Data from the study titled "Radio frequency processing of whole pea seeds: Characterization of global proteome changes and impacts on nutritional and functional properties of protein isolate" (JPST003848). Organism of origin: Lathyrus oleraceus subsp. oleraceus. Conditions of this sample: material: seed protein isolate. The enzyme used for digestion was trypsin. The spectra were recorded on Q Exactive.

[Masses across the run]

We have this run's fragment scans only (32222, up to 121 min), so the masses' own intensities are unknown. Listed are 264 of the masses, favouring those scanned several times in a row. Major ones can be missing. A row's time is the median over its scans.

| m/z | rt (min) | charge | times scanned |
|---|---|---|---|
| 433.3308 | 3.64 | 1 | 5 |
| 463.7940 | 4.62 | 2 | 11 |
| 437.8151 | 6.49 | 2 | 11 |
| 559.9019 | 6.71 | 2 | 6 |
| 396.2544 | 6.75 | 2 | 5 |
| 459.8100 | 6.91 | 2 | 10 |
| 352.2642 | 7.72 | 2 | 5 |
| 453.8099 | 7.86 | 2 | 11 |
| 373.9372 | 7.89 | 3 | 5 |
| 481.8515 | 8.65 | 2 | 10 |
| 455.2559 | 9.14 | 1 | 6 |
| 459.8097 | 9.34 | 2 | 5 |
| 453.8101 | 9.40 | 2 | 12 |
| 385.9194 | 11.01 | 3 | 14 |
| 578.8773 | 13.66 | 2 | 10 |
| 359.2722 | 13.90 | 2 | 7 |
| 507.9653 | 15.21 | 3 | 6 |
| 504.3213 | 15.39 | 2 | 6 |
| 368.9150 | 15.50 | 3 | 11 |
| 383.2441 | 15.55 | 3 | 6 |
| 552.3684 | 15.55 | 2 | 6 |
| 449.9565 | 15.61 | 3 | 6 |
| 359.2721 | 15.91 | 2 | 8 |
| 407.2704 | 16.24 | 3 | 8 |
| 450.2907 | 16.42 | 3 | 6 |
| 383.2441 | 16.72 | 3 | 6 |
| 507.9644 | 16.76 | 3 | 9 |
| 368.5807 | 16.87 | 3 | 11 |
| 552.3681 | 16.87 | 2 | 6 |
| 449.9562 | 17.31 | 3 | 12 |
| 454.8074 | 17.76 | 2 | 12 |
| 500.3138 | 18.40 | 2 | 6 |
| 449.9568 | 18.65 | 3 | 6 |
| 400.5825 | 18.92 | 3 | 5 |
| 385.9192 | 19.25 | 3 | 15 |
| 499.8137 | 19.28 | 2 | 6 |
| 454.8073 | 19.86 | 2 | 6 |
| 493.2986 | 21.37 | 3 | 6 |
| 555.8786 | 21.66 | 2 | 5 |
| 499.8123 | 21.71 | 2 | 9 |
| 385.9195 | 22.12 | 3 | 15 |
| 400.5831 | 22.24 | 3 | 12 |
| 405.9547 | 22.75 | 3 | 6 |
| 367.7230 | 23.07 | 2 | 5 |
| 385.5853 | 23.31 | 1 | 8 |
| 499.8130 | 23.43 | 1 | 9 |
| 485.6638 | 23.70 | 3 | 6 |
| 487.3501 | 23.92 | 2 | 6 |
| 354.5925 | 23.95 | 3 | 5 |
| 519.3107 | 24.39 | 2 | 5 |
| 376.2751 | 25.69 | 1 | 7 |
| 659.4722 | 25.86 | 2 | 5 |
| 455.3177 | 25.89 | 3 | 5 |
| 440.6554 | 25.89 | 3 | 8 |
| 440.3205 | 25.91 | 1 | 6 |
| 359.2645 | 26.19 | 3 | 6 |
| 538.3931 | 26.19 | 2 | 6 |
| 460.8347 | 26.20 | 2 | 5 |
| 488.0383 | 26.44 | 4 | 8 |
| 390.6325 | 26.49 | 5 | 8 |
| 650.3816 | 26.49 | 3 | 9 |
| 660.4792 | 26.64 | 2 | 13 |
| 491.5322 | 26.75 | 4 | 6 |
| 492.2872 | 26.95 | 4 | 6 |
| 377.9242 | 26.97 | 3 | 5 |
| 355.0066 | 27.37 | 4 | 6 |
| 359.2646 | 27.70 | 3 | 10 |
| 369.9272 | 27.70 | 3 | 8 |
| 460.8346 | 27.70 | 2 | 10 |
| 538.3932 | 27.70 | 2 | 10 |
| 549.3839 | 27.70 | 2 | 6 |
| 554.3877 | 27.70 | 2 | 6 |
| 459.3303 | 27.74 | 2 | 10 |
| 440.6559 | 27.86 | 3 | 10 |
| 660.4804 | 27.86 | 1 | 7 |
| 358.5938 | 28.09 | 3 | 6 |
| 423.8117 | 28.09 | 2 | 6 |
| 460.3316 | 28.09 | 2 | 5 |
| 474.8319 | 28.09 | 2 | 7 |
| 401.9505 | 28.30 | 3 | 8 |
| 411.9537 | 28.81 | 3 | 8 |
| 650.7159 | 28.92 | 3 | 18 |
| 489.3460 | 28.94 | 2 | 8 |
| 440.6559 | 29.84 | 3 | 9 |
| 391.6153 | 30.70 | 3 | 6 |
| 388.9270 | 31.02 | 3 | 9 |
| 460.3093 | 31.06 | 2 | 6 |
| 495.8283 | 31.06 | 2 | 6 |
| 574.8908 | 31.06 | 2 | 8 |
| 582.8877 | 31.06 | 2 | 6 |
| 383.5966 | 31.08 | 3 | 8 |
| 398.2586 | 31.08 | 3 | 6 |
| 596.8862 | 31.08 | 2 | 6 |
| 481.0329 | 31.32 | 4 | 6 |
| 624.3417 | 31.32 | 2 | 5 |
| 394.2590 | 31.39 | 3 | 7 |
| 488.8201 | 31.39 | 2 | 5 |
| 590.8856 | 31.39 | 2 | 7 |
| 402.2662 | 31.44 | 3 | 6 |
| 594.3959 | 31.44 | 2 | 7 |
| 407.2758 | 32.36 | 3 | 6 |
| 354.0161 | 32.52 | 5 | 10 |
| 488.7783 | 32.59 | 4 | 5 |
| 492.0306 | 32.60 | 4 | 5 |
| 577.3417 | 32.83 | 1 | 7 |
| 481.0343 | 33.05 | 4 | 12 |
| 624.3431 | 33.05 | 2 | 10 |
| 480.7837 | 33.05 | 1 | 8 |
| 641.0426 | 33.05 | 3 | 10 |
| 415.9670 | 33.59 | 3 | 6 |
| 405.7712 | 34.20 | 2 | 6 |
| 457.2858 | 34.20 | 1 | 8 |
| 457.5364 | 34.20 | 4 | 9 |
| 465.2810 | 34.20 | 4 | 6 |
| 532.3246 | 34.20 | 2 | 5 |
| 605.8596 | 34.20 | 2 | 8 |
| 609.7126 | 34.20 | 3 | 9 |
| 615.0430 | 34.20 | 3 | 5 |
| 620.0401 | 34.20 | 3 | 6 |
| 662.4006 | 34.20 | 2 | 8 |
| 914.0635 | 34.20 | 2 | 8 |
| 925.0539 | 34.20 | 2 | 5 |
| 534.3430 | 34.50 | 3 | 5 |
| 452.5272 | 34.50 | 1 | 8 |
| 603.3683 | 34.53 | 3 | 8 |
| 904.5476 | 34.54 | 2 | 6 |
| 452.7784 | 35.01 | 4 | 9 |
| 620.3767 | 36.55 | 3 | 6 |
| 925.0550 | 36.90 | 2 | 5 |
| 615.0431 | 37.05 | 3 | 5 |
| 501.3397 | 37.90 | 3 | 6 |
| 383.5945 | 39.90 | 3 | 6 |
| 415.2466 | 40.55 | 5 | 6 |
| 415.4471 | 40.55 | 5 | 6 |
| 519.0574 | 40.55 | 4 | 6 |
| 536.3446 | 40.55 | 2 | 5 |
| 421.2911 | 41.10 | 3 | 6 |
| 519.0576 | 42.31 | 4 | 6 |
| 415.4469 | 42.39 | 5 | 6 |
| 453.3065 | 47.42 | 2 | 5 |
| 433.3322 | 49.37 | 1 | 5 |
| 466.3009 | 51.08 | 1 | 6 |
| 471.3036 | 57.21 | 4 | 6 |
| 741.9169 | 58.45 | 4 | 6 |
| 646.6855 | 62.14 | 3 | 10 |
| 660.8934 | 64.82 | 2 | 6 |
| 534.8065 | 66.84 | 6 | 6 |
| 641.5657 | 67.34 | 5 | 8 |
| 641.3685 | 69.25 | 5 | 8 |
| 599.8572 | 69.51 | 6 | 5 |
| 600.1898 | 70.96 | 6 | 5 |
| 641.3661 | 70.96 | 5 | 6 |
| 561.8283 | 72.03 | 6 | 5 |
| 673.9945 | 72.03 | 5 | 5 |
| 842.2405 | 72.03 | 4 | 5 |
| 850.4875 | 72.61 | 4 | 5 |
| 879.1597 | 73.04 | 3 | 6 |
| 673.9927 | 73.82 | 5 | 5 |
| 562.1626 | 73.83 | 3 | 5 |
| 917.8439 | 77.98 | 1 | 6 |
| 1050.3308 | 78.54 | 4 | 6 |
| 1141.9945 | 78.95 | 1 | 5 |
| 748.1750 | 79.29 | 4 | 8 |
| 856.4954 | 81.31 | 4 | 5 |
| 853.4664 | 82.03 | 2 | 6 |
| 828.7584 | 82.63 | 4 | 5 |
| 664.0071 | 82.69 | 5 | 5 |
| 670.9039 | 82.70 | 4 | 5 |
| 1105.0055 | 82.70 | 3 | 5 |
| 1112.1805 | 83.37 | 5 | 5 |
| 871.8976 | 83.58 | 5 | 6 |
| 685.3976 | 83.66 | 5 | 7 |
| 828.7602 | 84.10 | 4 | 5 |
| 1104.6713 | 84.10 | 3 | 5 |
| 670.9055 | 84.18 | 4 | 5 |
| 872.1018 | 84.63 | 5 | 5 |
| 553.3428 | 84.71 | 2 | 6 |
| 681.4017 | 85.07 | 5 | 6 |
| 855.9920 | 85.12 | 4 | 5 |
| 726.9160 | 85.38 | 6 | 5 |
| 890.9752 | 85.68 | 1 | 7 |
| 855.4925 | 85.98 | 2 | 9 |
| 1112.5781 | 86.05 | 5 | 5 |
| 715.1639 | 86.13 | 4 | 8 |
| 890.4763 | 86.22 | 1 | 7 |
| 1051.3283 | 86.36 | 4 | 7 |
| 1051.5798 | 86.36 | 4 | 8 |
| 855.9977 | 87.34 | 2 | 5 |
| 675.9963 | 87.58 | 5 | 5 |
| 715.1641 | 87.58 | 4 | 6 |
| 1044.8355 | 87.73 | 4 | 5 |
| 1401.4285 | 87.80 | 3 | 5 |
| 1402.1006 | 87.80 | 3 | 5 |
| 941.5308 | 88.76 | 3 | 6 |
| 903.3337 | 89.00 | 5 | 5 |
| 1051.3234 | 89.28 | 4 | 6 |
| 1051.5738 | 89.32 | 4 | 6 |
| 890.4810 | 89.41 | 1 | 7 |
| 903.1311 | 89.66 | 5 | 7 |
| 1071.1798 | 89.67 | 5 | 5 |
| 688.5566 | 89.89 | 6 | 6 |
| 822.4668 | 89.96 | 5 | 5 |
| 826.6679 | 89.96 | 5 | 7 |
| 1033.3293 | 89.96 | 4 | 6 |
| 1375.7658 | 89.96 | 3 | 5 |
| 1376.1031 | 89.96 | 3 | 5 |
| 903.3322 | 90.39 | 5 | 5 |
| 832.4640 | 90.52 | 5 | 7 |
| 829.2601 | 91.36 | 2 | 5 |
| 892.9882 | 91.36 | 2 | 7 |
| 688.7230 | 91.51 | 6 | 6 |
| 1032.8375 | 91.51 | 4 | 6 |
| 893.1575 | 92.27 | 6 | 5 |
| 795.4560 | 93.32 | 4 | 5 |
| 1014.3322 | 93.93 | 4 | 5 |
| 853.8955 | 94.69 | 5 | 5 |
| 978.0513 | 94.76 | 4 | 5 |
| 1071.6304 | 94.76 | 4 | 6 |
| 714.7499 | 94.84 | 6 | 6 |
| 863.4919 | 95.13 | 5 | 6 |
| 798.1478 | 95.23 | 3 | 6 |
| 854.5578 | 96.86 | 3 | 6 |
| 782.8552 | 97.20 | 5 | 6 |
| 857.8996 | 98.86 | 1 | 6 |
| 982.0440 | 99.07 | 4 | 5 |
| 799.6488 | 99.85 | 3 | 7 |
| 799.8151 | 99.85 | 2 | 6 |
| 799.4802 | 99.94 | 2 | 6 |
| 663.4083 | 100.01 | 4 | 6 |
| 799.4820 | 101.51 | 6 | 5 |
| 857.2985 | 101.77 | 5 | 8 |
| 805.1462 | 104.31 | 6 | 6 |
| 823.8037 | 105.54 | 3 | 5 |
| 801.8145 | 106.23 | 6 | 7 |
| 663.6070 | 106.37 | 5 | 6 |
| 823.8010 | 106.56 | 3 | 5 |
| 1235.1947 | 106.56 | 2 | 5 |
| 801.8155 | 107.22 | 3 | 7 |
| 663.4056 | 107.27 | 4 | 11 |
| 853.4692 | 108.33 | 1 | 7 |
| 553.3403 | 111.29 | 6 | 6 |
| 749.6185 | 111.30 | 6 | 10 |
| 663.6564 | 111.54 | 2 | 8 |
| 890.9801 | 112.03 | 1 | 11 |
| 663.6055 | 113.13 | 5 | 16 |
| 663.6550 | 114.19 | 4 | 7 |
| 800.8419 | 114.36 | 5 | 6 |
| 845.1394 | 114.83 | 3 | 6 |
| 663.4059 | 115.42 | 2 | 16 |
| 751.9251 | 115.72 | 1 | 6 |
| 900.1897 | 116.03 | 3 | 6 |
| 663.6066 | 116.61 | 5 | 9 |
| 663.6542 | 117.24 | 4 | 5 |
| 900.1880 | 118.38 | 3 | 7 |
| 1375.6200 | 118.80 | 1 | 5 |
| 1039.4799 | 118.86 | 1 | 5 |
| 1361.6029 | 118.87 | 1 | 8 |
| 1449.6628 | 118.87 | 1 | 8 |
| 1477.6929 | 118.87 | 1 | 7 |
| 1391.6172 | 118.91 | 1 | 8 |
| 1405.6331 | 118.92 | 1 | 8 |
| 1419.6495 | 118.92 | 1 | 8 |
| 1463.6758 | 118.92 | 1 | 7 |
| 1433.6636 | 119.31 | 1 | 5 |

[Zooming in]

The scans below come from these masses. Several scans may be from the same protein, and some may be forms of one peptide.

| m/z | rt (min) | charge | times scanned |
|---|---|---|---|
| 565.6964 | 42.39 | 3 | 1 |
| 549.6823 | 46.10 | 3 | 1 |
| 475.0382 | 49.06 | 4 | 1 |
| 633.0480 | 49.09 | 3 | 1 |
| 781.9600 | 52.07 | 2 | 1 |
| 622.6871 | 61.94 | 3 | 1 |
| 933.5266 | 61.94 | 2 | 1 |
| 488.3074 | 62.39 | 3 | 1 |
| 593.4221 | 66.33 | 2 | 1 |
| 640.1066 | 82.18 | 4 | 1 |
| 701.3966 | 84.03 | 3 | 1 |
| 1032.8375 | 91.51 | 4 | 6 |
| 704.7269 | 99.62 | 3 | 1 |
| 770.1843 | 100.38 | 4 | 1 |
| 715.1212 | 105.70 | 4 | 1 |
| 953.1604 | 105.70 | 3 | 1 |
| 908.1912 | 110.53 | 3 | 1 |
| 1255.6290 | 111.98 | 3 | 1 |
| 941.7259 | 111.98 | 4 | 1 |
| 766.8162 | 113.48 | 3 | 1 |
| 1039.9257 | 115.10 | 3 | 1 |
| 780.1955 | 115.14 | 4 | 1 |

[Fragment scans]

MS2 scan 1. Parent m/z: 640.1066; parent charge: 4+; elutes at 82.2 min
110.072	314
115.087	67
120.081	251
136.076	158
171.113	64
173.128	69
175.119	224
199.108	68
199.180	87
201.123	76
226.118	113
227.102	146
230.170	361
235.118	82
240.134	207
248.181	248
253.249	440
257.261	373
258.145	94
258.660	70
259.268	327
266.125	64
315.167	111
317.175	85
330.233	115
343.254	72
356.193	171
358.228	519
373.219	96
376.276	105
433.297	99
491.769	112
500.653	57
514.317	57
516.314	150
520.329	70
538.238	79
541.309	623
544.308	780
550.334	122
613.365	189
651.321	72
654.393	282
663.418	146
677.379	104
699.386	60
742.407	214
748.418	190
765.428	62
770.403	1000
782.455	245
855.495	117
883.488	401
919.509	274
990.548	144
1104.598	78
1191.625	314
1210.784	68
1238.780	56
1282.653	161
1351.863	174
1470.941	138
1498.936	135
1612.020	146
Top candidate: (tmt)-QWPELIGSLLSNAHQLPAPTR (confidence 99%)
Peaks accounted for:
ion	m/z
y1 +R	175.119
y3 +PT	373.219
y5 +PA	541.309
y6 +L	654.393
y7 +Q	782.455
y8 +H	919.509
y9 +A	990.548
y10 +N	1104.598
y11 +S	1191.625
b1 +(tmt)-Q	358.228
b2 +W	544.308
b4 +PE	770.403
b5 +L	883.488
y3-17	356.193
y7-17	765.428
a1	330.233
a2	516.314
a3	613.365
a4	742.407
a5	855.495
int(IG)	171.113
int(SL-28)	173.128
int(PT)	199.108
int(SL)	201.123
int(PE)	227.102
int(IGS-18)	240.134
int(IGS)	258.145
int(HQ)	266.125
int(LSN)	315.167
H immonium	110.072
tag ion	230.170

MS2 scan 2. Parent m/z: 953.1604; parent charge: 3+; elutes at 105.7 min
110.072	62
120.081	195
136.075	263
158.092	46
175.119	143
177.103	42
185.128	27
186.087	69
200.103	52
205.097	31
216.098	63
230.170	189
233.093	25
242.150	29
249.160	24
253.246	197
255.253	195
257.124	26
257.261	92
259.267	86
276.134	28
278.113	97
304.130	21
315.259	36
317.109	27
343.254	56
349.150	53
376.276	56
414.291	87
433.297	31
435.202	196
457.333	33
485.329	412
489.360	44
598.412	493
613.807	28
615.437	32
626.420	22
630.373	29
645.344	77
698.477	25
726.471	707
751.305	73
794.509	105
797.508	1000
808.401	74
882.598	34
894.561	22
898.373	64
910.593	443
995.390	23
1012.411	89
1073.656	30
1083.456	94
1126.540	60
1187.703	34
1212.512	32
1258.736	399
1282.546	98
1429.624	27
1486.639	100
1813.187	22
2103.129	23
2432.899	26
Top candidate: (tmt)-LAAIQALYNALGFAQANFSNDMER (confidence 99%)
Peaks accounted for:
ion	m/z
y1 +R	175.119
y3 +ME	435.202
y6 +SND	751.305
y7 +F	898.373
y8 +N	1012.411
y9 +A	1083.456
y11 +AQ	1282.546
y12 +F	1429.624
y13 +G	1486.639
b1 +(tmt)-L	343.254
b2 +A	414.291
b3 +A	485.329
b4 +I	598.412
b5 +Q	726.471
b6 +A	797.508
b7 +L	910.593
b8 +Y	1073.656
b9 +N	1187.703
b10 +A	1258.736
y1-17	158.092
y8-17	995.390
a1	315.259
a3	457.333
a5	698.477
a7	882.598
int(GF-28)	177.103
int(AI)	185.128
int(NA)	186.087
int(QA)	200.103
int(GF)	205.097
int(IQ)	242.150
int(GFA)	276.134
int(YN)	278.113
int(SND)	317.109
int(YNA)	349.150
F immonium	120.081
Y immonium	136.075
tag ion	230.170
Further peaks fit a co-eluting peptide: (tmt)-EASQYFGNVLSQFVTNLASATDITNLPAHLK(tmt) [z=4] - y1 376.276, y2 489.360, y3 626.420, b4 645.344, y5 794.509, b5 808.401, b8 1126.540

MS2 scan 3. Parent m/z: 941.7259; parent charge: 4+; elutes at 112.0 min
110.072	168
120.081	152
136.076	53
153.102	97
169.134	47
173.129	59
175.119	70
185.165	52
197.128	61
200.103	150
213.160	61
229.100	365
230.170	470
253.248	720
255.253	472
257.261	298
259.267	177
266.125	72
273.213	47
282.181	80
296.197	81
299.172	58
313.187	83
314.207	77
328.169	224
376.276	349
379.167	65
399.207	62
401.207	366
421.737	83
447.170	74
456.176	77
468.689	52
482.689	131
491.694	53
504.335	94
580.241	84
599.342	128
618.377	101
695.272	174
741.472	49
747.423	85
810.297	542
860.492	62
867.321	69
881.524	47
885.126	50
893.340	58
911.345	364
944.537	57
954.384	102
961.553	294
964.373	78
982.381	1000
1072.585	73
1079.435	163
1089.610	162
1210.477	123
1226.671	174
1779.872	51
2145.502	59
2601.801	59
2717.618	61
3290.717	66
Top candidate: [+229.1629]-C[+45.9877]SNDDTAPMVAQLVTVIMMELHQTLENQK[+229.1629] (confidence 90%)
Peaks accounted for:
ion	m/z
y1 +K[+229.1629]	376.276
y2 +Q	504.335
y3 +N	618.377
y4 +E	747.423
y6 +TL	961.553
y7 +Q	1089.610
y8 +H	1226.671
b1 +[+229.1629]-C[+45.9877]	379.167
b3 +SN	580.241
b4 +D	695.272
b5 +D	810.297
b6 +T	911.345
b7 +A	982.381
b8 +P	1079.435
b9 +M	1210.477
y7-17	1072.585
b6-18	893.340
b7-18	964.373
a7	954.384
int(LV-28)	185.165
int(AQ)	200.103
int(LV)	213.160
int(PM)	229.100
int(HQ)	266.125
int(LVT-18)	296.197
int(VAQ)	299.172
int(AQL)	313.187
int(LVT)	314.207
int(PMV)	328.169
int(APMV)	399.207
H immonium	110.072
tag ion	230.170

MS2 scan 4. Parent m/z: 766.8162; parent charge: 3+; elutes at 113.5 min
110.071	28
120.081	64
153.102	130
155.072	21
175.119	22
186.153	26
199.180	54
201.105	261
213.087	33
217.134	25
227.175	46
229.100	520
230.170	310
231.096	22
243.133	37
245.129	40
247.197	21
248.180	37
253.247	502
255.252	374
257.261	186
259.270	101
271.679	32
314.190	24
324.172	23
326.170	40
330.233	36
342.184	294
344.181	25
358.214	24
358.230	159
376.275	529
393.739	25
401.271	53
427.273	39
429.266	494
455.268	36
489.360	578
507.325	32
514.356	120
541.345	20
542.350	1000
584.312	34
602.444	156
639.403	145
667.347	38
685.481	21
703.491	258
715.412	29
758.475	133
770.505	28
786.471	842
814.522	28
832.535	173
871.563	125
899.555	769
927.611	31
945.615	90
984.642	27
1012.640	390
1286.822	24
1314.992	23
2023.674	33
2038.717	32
Top candidate: (tmt)-QALPFLIPMLLETLLK(tmt) (confidence 99%)
Peaks accounted for:
ion	m/z
y1 +K(tmt)	376.275
y2 +L	489.360
y3 +L	602.444
y4 +T	703.491
y5 +E	832.535
y6 +L	945.615
b1 +(tmt)-Q	358.230
b2 +A	429.266
b3 +L	542.350
b4 +P	639.403
b5 +F	786.471
b6 +L	899.555
b7 +I	1012.640
y4-18	685.481
y5-18	814.522
y6-18	927.611
a1	330.233
a2	401.271
a3	514.356
a5	758.475
a6	871.563
a7	984.642
int(LI-28)	199.180
int(PM-28)	201.105
int(ET-18)	213.087
int(PF-28)	217.134
int(LI)	227.175
int(PM)	229.100
int(ET)	231.096
int(LE)	243.133
int(PF)	245.129
int(LET-18)	326.170
int(IPM)	342.184
int(LET)	344.181
int(LPF)	358.214
int(LIPM)	455.268
int(PMLLE)	584.312
F immonium	120.081
tag ion	230.170

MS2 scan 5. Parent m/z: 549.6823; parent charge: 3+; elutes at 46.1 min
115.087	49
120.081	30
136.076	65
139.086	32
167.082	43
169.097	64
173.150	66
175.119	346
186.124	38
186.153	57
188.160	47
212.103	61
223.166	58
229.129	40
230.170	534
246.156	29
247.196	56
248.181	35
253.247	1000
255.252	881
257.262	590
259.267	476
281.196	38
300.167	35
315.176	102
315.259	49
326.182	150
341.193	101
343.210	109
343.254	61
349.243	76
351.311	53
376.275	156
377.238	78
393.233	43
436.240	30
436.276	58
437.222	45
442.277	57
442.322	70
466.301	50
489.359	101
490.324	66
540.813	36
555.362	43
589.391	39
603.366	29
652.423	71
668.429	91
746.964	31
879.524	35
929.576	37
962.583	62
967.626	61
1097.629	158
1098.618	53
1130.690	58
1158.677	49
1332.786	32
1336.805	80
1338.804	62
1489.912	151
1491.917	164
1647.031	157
Top candidate: (tmt)-LVSRPNVYIK(tmt) (confidence 90%)
Peaks accounted for:
ion	m/z
y1 +K(tmt)	376.275
y2 +I	489.359
y3 +Y	652.423
y6 +PNV	962.583
y8(2+) +SR	603.366
b1 +(tmt)-L	343.254
b2 +V	442.322
b8	1158.677
b4-17	668.429
b6-17	879.524
a1	315.259
a8	1130.690
precursor	1647.031
Y immonium	136.076
tag ion	230.170

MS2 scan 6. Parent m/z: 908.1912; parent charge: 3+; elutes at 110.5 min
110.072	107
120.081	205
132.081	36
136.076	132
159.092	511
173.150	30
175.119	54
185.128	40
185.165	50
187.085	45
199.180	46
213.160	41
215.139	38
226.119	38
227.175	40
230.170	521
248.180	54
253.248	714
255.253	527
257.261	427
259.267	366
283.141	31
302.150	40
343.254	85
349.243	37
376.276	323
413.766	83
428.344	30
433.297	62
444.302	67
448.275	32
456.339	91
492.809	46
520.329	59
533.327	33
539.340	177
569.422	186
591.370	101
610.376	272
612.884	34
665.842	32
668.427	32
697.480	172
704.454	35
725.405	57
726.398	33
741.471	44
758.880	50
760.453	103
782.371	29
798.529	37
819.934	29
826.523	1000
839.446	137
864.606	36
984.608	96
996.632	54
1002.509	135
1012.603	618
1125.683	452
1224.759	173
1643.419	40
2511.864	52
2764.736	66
Top candidate: (tmt)-LLLQEWLVILAAQYNDAYK(tmt) (confidence 99%)
Peaks accounted for:
ion	m/z
y1 +K(tmt)	376.276
y2 +Y	539.340
y3 +A	610.376
y4 +D	725.405
y5 +N	839.446
y6 +Y	1002.509
b1 +(tmt)-L	343.254
b2 +L	456.339
b3 +L	569.422
b4 +Q	697.480
b5 +E	826.523
b6 +W	1012.603
b7 +L	1125.683
b8 +V	1224.759
a2	428.344
a5	798.529
a6	984.608
int(LA)	185.128
int(LV-28)	185.165
int(LL-28)	199.180
int(LV)	213.160
int(LL)	227.175
Y immonium	136.076
W immonium	159.092
tag ion	230.170

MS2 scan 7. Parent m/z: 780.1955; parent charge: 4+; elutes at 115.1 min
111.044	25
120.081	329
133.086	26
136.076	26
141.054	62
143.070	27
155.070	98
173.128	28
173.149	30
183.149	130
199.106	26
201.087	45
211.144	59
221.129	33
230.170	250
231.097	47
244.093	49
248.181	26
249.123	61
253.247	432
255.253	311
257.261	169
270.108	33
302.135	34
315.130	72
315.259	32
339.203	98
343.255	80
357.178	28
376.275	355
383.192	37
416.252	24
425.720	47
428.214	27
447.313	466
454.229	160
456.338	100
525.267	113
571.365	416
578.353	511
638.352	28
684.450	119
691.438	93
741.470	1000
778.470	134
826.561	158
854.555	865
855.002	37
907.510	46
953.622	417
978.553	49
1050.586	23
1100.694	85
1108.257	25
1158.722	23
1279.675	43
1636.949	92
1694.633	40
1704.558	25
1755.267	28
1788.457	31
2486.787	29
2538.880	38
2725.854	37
Top candidate: (tmt)-LIDLGLVFTPIQDAITEAAESLMAK(tmt) (confidence 99%)
Peaks accounted for:
ion	m/z
y1 +K(tmt)	376.275
y2 +A	447.313
y3 +M	578.353
y4 +L	691.438
y5 +S	778.470
y6 +E	907.510
y7 +A	978.553
y10 +TEA	1279.675
b1 +(tmt)-L	343.255
b2 +I	456.338
b3 +D	571.365
b4 +L	684.450
b5 +G	741.470
b6 +L	854.555
b7 +V	953.622
b8 +F	1100.694
b13-18	1636.949
a1	315.259
a6	826.561
int(PI-28)	183.149
int(TP)	199.106
int(EA)	201.087
int(PI)	211.144
int(FT-28)	221.129
int(TE)	231.097
int(QD)	244.093
int(FT)	249.123
int(TEA)	302.135
int(QDA)	315.130
int(PIQ)	339.203
int(IQD)	357.178
int(IQDA)	428.214
int(PIQD)	454.229
int(PIQDA)	525.267
int(PIQDAI)	638.352
F immonium	120.081
tag ion	230.170

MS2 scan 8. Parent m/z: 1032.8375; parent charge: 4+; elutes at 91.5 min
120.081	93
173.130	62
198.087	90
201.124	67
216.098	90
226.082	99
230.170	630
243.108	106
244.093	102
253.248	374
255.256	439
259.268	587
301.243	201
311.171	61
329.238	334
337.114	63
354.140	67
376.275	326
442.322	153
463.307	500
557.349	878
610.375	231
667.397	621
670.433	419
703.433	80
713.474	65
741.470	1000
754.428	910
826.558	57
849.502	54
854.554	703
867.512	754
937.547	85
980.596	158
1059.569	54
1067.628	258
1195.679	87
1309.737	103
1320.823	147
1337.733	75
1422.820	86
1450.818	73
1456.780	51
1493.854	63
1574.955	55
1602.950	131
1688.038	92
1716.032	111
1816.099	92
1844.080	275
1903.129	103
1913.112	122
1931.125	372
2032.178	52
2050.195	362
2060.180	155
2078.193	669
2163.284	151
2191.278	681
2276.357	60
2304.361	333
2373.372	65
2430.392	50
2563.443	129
Top candidate: none found

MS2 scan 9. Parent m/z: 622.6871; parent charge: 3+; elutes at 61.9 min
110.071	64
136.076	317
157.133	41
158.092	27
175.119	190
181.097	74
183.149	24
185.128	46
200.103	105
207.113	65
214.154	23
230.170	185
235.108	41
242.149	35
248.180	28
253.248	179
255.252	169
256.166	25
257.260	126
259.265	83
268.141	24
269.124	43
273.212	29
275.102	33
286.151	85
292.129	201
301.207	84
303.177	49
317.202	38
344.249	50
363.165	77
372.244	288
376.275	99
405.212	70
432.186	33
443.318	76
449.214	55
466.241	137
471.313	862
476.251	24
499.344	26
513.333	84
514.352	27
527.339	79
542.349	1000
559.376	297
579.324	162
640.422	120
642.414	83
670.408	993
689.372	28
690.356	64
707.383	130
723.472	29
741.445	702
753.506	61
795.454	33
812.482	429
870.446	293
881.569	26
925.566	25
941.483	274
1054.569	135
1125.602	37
Top candidate: (tmt)-AAVAQAALAYQLYQR (confidence 99%)
Peaks accounted for:
ion	m/z
y1 +R	175.119
y2 +Q	303.177
y3 +Y	466.241
y4 +L	579.324
y5 +Q	707.383
y6 +Y	870.446
y7 +A	941.483
y8 +L	1054.569
y9 +A	1125.602
b1 +(tmt)-A	301.207
b2 +A	372.244
b3 +V	471.313
b4 +A	542.349
b5 +Q	670.408
b6 +A	741.445
b7 +A	812.482
b8 +L	925.566
y1-17	158.092
y2-17	286.151
y3-17	449.214
y5-17	690.356
b7-17	795.454
a1	273.212
a2	344.249
a3	443.318
a4	514.352
a5	642.414
int(AL-28)	157.133
int(AL)	185.128
int(AQ)	200.103
int(AY-28)	207.113
int(QL-28)	214.154
int(AY)	235.108
int(QL)	242.149
int(AAL)	256.166
int(YQ)	292.129
int(AYQ)	363.165
int(YQL)	405.212
int(LAYQ)	476.251
Y immonium	136.076
tag ion	230.170
Further peaks fit a co-eluting peptide: (tmt)-SPLLLQM(ox)NPIHK(tmt) [z=3] - y1 376.275, y2 513.333, b3 527.339, b4 640.422, y4 723.472, b5 753.506, b6 881.569

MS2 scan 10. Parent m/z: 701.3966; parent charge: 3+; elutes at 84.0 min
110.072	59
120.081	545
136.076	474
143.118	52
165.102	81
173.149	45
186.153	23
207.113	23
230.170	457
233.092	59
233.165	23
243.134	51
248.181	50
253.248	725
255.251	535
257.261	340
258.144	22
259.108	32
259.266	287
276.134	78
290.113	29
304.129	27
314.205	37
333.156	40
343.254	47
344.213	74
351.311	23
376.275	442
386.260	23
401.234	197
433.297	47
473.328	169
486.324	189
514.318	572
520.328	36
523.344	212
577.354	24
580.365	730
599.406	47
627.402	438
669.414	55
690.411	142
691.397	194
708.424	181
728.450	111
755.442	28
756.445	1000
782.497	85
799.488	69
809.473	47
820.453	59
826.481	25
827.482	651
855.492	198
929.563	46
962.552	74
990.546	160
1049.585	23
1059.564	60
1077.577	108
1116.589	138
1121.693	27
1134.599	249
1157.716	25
Top candidate: (tmt)-NGILEAYSGIFQGFK(tmt) (confidence 99%)
Peaks accounted for:
ion	m/z
y1 +K(tmt)	376.275
y2 +F	523.344
y3 +G	580.365
y4 +Q	708.424
y5 +F	855.492
b1 +(tmt)-N	344.213
b2 +G	401.234
b3 +I	514.318
b4 +L	627.402
b5 +E	756.445
b6 +A	827.482
b7 +Y	990.546
b8 +S	1077.577
b9 +G	1134.599
y4-18	690.411
y4-17	691.397
b6-18	809.473
b8-18	1059.564
b9-18	1116.589
a3	486.324
a4	599.406
a5	728.450
a6	799.488
a7	962.552
a8	1049.585
int(LE)	243.134
int(SGI)	258.144
int(FQ)	276.134
int(FQG)	333.156
F immonium	120.081
Y immonium	136.076
tag ion	230.170

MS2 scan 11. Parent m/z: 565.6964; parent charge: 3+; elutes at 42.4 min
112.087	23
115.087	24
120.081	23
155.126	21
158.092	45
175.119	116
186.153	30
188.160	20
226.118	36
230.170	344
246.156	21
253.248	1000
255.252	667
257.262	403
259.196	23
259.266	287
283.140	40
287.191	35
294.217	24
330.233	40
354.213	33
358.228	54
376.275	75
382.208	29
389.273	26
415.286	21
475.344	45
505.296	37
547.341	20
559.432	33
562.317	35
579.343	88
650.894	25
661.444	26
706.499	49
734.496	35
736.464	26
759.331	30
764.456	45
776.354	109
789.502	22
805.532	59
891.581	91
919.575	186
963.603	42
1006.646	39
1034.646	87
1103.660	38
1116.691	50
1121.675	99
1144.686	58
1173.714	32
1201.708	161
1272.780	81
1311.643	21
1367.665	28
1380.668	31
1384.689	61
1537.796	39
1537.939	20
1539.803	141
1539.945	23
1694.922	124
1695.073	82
Top candidate: (tmt)-K(tmt)FATGASVVK(tmt) (confidence 90%)
Peaks accounted for:
ion	m/z
y1 +K(tmt)	376.275
y2 +V	475.344
y4 +SV	661.444
y6 +GA	789.502
b1(2+) +(tmt)-K(tmt)	294.217
b2 +F	734.496
b3 +A	805.532
b5 +TG	963.603
b6 +A	1034.646
b7 +S	1121.675
y5-17(2+)	358.228
b7-18	1103.660
a1	559.432
a2	706.499
a6	1006.646
precursor	1695.073
F immonium	120.081
tag ion	230.170

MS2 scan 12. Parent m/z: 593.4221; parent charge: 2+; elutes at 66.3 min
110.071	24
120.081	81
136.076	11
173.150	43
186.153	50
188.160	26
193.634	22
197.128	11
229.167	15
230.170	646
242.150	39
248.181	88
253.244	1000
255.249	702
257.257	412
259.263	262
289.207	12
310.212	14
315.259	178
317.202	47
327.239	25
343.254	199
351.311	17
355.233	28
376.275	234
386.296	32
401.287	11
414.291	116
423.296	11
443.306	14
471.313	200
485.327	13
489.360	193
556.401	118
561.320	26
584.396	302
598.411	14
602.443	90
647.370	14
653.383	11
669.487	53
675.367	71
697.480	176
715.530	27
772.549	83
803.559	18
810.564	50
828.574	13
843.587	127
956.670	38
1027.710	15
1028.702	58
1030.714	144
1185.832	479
Top candidate: (tmt)-LAGLILK(tmt) (confidence 98%)
Peaks accounted for:
ion	m/z
y1 +K(tmt)	376.275
y2 +L	489.360
y3 +I	602.443
y4 +L	715.530
y5 +G	772.549
y6 +A	843.587
b1 +(tmt)-L	343.254
b2 +A	414.291
b3 +G	471.313
b4 +L	584.396
b5 +I	697.480
b6 +L	810.564
a1	315.259
a2	386.296
a4	556.401
a5	669.487
precursor	1185.832
int(AGL)	242.150
int(AGLI)	355.233
tag ion	230.170

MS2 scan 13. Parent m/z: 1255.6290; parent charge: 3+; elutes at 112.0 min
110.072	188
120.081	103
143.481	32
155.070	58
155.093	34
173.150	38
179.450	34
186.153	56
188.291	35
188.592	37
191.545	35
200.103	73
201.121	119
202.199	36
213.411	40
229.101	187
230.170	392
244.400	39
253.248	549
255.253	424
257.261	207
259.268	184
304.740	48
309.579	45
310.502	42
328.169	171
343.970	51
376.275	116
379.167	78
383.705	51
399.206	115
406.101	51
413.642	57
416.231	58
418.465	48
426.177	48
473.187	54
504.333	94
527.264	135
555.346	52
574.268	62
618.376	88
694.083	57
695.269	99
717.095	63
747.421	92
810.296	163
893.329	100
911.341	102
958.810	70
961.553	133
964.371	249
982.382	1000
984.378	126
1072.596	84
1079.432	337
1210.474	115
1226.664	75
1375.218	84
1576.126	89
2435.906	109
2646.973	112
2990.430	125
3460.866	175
Top candidate: [+229.1629]-C[+45.9877]SNDDTAPMVAQLVTVIMMELHQTLENQK[+229.1629] isolated at M+1 (confidence 90%)
Peaks accounted for:
ion	m/z
y1 +K[+229.1629]	376.275
y2 +Q	504.333
y3 +N	618.376
y4 +E	747.421
y6 +TL	961.553
y8 +HQ	1226.664
b1 +[+229.1629]-C[+45.9877]	379.167
b4 +SND	695.269
b5 +D	810.296
b6 +T	911.341
b7 +A	982.382
b8 +P	1079.432
b9 +M	1210.474
b6-18	893.329
b7-18	964.371
int(PMV)	328.169
int(APMV)	399.206
int(PMVAQ)	527.264
H immonium	110.072
tag ion	230.170

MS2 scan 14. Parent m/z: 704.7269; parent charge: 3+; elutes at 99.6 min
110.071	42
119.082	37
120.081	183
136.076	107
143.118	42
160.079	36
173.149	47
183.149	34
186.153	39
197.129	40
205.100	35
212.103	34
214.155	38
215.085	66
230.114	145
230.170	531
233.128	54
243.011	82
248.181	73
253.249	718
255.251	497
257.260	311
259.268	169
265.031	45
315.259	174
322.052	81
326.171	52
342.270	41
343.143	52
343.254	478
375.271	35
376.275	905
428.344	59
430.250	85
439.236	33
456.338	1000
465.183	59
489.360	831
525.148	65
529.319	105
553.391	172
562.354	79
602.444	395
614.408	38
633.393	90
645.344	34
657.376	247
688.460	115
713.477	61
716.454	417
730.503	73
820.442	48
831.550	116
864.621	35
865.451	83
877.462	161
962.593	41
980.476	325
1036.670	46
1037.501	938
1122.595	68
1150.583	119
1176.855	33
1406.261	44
Top candidate: [+229.1629]-ILPYC[+45.9877]DGIMTQLLK[+229.1629] (confidence 90%)
Peaks accounted for:
ion	m/z
y1 +K[+229.1629]	376.275
y2 +L	489.360
y3 +L	602.444
y4 +Q	730.503
y5 +T	831.550
y6 +M	962.593
b1 +[+229.1629]-I	343.254
b2 +L	456.338
b3 +P	553.391
b4 +Y	716.454
b5 +C[+45.9877]	865.451
b6 +D	980.476
b7 +G	1037.501
b8 +I	1150.583
y4-17	713.477
a1	315.259
a2	428.344
a4	688.460
a8	1122.595
int(TQ-18)	212.103
int(TQ)	230.114
int(C[+45.9877]D)	265.031
int(C[+45.9877]DG)	322.052
int(PYC[+45.9877]D)	525.148
Y immonium	136.076
tag ion	230.170

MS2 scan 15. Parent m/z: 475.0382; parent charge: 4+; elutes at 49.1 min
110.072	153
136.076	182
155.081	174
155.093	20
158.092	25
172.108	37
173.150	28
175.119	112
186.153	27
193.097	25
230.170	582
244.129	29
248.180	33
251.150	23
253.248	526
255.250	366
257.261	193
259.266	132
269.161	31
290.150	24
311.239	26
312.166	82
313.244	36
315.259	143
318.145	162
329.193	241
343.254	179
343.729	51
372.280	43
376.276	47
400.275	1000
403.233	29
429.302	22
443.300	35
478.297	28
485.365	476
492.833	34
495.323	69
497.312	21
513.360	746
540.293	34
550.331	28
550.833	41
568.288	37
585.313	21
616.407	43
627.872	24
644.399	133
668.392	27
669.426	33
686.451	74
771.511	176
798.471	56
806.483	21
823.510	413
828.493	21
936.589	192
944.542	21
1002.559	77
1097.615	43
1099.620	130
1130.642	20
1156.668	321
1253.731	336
Top candidate: (tmt)-IGIMPGYIHK(tmt)PGR (confidence 99%)
Peaks accounted for:
ion	m/z
y1 +R	175.119
y3 +PG	329.193
y4 +K(tmt)	686.451
y4(2+)	343.729
y5 +H	823.510
y6 +I	936.589
y7(2+) +Y	550.331
y8 +G	1156.668
y9 +P	1253.731
b1 +(tmt)-I	343.254
b2 +G	400.275
b3 +I	513.360
b4 +M	644.399
b6 +PG	798.471
y1-17	158.092
y3-17	312.166
y4-17	669.426
y5-17	806.483
a1	315.259
a2	372.280
a3	485.365
a4	616.407
int(PG)	155.081
int(IH)	251.150
int(PGY)	318.145
int(HK(tmt))	495.323
int(PGYIH)	568.288
H immonium	110.072
Y immonium	136.076
tag ion	230.170

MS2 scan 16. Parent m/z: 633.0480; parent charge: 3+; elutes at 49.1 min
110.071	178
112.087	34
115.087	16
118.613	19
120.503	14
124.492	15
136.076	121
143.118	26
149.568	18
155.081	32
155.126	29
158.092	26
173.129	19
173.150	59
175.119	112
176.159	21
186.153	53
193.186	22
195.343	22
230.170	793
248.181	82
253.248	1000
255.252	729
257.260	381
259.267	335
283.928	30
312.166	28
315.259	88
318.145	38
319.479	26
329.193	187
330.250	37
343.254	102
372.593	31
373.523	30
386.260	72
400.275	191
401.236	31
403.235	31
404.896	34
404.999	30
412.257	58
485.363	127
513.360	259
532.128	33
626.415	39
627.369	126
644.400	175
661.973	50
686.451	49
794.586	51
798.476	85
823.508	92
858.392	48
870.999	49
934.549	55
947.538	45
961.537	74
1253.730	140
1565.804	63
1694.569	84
The same neutral mass as scan 15, at another charge and at about the same time. Shared peaks include that scan's b3, b4, b6, y1, y3, y4, y5 and y9.
Top candidate: (tmt)-IGIMPGYIHK(tmt)PGR (confidence 99%)
Peaks accounted for:
ion	m/z
y1 +R	175.119
y3 +PG	329.193
y4 +K(tmt)	686.451
y5 +H	823.508
y5(2+)	412.257
y9	1253.730
y9(2+)	627.369
b1 +(tmt)-I	343.254
b2 +G	400.275
b3 +I	513.360
b4 +M	644.400
b6 +PG	798.476
b7 +Y	961.537
y1-17	158.092
y3-17	312.166
a1	315.259
a3	485.363
int(PGY)	318.145
H immonium	110.071
R-17 immonium	112.087
Y immonium	136.076
tag ion	230.170

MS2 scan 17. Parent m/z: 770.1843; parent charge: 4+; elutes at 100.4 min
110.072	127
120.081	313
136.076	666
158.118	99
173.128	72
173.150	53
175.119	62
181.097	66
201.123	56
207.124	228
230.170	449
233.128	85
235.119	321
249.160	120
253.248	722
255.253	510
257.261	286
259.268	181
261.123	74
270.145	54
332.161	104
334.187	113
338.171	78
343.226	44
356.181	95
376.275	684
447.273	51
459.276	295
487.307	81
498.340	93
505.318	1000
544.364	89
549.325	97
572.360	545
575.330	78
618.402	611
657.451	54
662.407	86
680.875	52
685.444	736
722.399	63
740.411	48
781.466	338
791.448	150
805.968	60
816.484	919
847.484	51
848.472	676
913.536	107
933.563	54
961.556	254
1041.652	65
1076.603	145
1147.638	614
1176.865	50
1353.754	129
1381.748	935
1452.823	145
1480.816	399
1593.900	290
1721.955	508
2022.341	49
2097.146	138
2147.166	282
Top candidate: (tmt)-TQLLMPYAPHVLQFLDSLYLEK(tmt) (confidence 99%)
Peaks accounted for:
ion	m/z
y1 +K(tmt)	376.275
y2 +E	505.318
y3 +L	618.402
y4 +Y	781.466
y16(3+)	722.399
b2 +(tmt)-TQ	459.276
b3 +L	572.360
b4 +L	685.444
b5 +M	816.484
b6 +P	913.536
b7 +Y	1076.603
b8 +A	1147.638
b10 +PH	1381.748
b11 +V	1480.816
b12 +L	1593.900
b13 +Q	1721.955
b16 +FLD	2097.146
y2-18	487.307
y16-18	2147.166
a3	544.364
a4	657.451
a10	1353.754
a11	1452.823
int(SL-28)	173.128
int(SL)	201.123
int(PH-28)	207.124
int(PY-28)	233.128
int(PH)	235.119
int(PY)	261.123
int(PYA)	332.161
int(PHV)	334.187
int(PHVL)	447.273
int(PHVLQ)	575.330
H immonium	110.072
F immonium	120.081
Y immonium	136.076
tag ion	230.170

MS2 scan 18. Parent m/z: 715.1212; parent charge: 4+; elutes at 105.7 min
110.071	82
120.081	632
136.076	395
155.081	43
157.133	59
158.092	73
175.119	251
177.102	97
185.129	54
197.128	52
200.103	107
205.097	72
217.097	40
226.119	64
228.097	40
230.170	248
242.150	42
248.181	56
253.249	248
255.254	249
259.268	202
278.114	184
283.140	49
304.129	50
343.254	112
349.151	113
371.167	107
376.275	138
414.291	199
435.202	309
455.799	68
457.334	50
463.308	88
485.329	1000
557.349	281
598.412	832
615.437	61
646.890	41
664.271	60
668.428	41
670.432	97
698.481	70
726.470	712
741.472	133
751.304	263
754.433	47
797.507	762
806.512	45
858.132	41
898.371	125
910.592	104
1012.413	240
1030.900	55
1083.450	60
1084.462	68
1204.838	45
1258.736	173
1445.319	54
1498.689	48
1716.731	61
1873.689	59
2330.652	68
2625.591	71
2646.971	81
The same neutral mass as scan 2, in a different charge state and at about the same time. The peaks in common include scan 2's b7, b10, y1, y3, y6, y7, y8 and y9.
Top candidate: (tmt)-LAAIQALYNALGFAQANFSNDMER (confidence 99%)
Peaks accounted for:
ion	m/z
y1 +R	175.119
y3 +ME	435.202
y5 +ND	664.271
y6 +S	751.304
y7 +F	898.371
y8 +N	1012.413
y9 +A	1083.450
b1 +(tmt)-L	343.254
b2 +A	414.291
b3 +A	485.329
b4 +I	598.412
b5 +Q	726.470
b6 +A	797.507
b7 +L	910.592
b10 +YNA	1258.736
y1-17	158.092
a3	457.334
a5	698.481
int(AI-28)	157.133
int(GF-28)	177.102
int(AI)	185.129
int(QA)	200.103
int(GF)	205.097
int(IQ)	242.150
int(YN)	278.114
int(YNA)	349.151
F immonium	120.081
Y immonium	136.076
tag ion	230.170
y9 isotope	1084.462

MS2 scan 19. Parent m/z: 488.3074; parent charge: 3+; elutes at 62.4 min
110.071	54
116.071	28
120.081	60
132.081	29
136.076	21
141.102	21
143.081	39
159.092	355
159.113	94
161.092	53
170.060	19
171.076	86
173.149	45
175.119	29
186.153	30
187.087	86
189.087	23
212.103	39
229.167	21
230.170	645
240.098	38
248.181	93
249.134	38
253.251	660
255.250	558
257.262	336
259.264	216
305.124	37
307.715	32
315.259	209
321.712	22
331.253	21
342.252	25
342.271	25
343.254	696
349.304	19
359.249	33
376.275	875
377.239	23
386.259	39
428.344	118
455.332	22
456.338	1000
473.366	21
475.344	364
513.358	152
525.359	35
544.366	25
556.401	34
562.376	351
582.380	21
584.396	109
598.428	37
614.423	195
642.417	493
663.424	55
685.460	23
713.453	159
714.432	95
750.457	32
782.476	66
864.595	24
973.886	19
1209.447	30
Top candidate: (tmt)-LLWASTSVK(tmt) (confidence 99%)
Peaks accounted for:
ion	m/z
y1 +K(tmt)	376.275
y2 +V	475.344
y3 +S	562.376
y4 +T	663.424
y5 +S	750.457
b1 +(tmt)-L	343.254
b2 +L	456.338
b3 +W	642.417
b4 +A	713.453
y1-17	359.249
y3-18	544.366
b5-18	782.476
a1	315.259
a2	428.344
a3	614.423
a4	685.460
int(ST-28)	161.092
int(ST-18)	171.076
int(ST)	189.087
W immonium	159.092
tag ion	230.170

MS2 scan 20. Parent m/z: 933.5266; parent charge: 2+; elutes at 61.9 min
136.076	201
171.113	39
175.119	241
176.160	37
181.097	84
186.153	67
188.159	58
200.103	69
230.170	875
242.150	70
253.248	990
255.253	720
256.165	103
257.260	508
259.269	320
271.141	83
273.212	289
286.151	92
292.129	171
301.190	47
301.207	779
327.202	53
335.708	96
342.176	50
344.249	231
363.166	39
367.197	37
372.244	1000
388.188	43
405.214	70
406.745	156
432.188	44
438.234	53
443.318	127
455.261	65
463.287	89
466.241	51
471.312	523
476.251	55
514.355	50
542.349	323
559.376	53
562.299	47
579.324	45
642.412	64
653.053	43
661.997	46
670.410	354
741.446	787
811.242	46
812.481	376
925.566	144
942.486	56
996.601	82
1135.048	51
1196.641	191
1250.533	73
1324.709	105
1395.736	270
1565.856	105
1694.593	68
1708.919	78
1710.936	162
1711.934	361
Same neutral mass as scan 9, at another charge and at about the same time. The peaks in common include scan 9's b4, b5, b6, b7, b8, y1, y3 and y4.
Top candidate: (tmt)-AAVAQAALAYQLYQR (confidence 99%)
Peaks accounted for:
ion	m/z
y1 +R	175.119
y3 +YQ	466.241
y4 +L	579.324
y10	1196.641
y11 +Q	1324.709
y12 +A	1395.736
b1 +(tmt)-A	301.207
b2 +A	372.244
b3 +V	471.312
b4 +A	542.349
b5 +Q	670.410
b6 +A	741.446
b7 +A	812.481
b8 +L	925.566
b9 +A	996.601
y2-17	286.151
y4-17	562.299
a1	273.212
a2	344.249
a3	443.318
a4	514.355
a5	642.412
int(AV)	171.113
int(AQ)	200.103
int(QL)	242.150
int(AAL)	256.165
int(AQA)	271.141
int(YQ)	292.129
int(AALA)	327.202
int(AQAA)	342.176
int(AYQ)	363.166
int(YQL)	405.214
int(LAYQ)	476.251
Y immonium	136.076
tag ion	230.170

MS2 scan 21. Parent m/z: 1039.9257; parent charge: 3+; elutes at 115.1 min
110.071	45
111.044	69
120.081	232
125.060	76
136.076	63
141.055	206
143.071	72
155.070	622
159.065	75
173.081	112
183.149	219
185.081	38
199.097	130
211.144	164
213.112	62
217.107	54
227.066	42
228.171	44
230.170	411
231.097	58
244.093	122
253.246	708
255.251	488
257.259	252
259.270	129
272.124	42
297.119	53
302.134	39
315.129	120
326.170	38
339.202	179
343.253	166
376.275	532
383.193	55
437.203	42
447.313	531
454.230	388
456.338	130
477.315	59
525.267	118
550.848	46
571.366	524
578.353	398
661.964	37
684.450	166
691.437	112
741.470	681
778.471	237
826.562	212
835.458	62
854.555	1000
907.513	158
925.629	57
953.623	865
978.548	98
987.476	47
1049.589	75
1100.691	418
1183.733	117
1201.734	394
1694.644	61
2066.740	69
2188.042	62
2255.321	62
Same neutral mass as scan 7, at another charge and at about the same time. The peaks in common include scan 7's b8, y1, y2, y3, y4, y5, y6 and y7.
Top candidate: (tmt)-LIDLGLVFTPIQDAITEAAESLMAK(tmt) (confidence 99%)
Peaks accounted for:
ion	m/z
y1 +K(tmt)	376.275
y2 +A	447.313
y3 +M	578.353
y4 +L	691.437
y5 +S	778.471
y6 +E	907.513
y7 +A	978.548
y8 +A	1049.589
b1 +(tmt)-L	343.253
b2 +I	456.338
b3 +D	571.366
b4 +L	684.450
b5 +G	741.470
b6 +L	854.555
b7 +V	953.623
b8 +F	1100.691
b9 +T	1201.734
b9-18	1183.733
a6	826.562
a7	925.629
int(PI-28)	183.149
int(PI)	211.144
int(TE)	231.097
int(QD)	244.093
int(EAA)	272.124
int(TEA)	302.134
int(QDA)	315.129
int(PIQ)	339.202
int(PIQD)	454.230
int(PIQDA)	525.267
F immonium	120.081
tag ion	230.170

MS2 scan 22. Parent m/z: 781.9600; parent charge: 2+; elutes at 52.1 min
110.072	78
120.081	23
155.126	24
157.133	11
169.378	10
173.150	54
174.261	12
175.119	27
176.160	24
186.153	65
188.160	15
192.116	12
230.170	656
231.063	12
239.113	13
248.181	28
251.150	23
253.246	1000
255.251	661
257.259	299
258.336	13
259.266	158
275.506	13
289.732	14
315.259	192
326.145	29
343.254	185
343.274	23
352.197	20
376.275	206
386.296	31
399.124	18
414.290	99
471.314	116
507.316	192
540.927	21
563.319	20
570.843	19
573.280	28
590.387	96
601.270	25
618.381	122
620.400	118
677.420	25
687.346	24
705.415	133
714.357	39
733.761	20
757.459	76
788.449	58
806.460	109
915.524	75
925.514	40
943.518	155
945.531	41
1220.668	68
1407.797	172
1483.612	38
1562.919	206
Top candidate: (tmt)-IAGFSTHLMK(tmt) (confidence 99%)
Peaks accounted for:
ion	m/z
y1 +K(tmt)	376.275
y2 +M	507.316
y3 +L	620.400
y4 +H	757.459
y6 +ST	945.531
y9 +AGF	1220.668
b1 +(tmt)-I	343.254
b2 +A	414.290
b3 +G	471.314
b4 +F	618.381
b5 +S	705.415
b6 +T	806.460
b7 +H	943.518
b6-18	788.449
b7-18	925.514
a1	315.259
a2	386.296
a4	590.387
a5	677.420
a7	915.524
precursor	1562.919
int(STH)	326.145
int(THL)	352.197
H immonium	110.072
F immonium	120.081
tag ion	230.170

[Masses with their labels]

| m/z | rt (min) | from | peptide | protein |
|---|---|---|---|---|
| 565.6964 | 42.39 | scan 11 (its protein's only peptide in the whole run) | (tmt)-K(tmt)FATGASVVK(tmt) | Translation machinery-associated protein 22 (A0A9D5BLD0) (rests on one peptide) |
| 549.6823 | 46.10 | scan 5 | (tmt)-LVSRPNVYIK(tmt) | Transaldolase (A0A9D5B6T3) |
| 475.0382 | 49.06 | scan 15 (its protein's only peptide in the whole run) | (tmt)-IGIMPGYIHK(tmt)PGR | Succinate--CoA ligase [ADP-forming] subunit alpha, mitochondrial (A0A9D5BK66) (rests on one peptide) |
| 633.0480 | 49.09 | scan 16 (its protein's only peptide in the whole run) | (tmt)-IGIMPGYIHK(tmt)PGR | Succinate--CoA ligase [ADP-forming] subunit alpha, mitochondrial (A0A9D5BK66) (rests on one peptide) |
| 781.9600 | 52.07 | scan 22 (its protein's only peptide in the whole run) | (tmt)-IAGFSTHLMK(tmt) | 40S ribosomal protein S17 (A0A9D4YMK1) (rests on one peptide) |
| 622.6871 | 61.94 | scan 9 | (tmt)-AAVAQAALAYQLYQR | Transaldolase (A0A9D5B6T3) |
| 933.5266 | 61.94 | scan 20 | (tmt)-AAVAQAALAYQLYQR | Transaldolase (A0A9D5B6T3) |
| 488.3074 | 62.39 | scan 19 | (tmt)-LLWASTSVK(tmt) | Transaldolase (A0A9D5B6T3) |
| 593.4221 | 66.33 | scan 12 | (tmt)-LAGLILK(tmt) | Importin subunit beta-1 (A0A9D4ZUS0) |
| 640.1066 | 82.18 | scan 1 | (tmt)-QWPELIGSLLSNAHQLPAPTR | Importin subunit beta-1 (A0A9D4ZUS0) |
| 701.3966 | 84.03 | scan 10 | (tmt)-NGILEAYSGIFQGFK(tmt) | Importin subunit beta-1 (A0A9D4ZUS0) |
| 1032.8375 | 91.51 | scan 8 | unknown | - |
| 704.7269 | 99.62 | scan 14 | [+229.1629]-ILPYC[+45.9877]DGIMTQLLK[+229.1629] | Importin subunit beta-1 (A0A9D4ZUS0) |
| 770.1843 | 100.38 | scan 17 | (tmt)-TQLLMPYAPHVLQFLDSLYLEK(tmt) | Importin subunit beta-1 (A0A9D4ZUS0) |
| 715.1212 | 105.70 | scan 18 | (tmt)-LAAIQALYNALGFAQANFSNDMER | Importin subunit beta-1 (A0A9D4ZUS0) |
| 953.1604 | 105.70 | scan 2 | (tmt)-LAAIQALYNALGFAQANFSNDMER | Importin subunit beta-1 (A0A9D4ZUS0) |
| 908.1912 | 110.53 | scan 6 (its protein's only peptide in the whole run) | (tmt)-LLLQEWLVILAAQYNDAYK(tmt) | Sec23/sec24 transport family protein (A0A9D4ZYJ1) (rests on one peptide) |
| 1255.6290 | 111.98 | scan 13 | [+229.1629]-C[+45.9877]SNDDTAPMVAQLVTVIMMELHQTLENQK[+229.1629] isolated at M+1 | Importin subunit beta-1 (A0A9D4ZUS0) |
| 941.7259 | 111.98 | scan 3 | [+229.1629]-C[+45.9877]SNDDTAPMVAQLVTVIMMELHQTLENQK[+229.1629] | Importin subunit beta-1 (A0A9D4ZUS0) |
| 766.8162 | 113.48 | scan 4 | (tmt)-QALPFLIPMLLETLLK(tmt) | Importin subunit beta-1 (A0A9D4ZUS0) |
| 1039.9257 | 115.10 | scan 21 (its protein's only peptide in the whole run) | (tmt)-LIDLGLVFTPIQDAITEAAESLMAK(tmt) | NAD-dependent epimerase/dehydratase domain-containing protein (A0A9D5BNQ3) (rests on one peptide) |
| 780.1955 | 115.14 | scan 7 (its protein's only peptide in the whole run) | (tmt)-LIDLGLVFTPIQDAITEAAESLMAK(tmt) | NAD-dependent epimerase/dehydratase domain-containing protein (A0A9D5BNQ3) (rests on one peptide) |

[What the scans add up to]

- Scans 1, 2, 3, 4, 10, 12, 13, 14, 17 and 18: 8 peptides of Importin subunit beta-1 (KIW84_070679, A0A9D4ZUS0). These scans cover residues 58-64, 128-148, 194-217, 316-331, 537-565, 683-696, 763-777 and 782-803 of its 873 residues.
- Scans 5, 9, 19 and 20: 3 peptides of Transaldolase (KIW84_036279, A0A9D5B6T3). These scans cover residues 205-214, 302-316 and 336-344 of its 452 residues.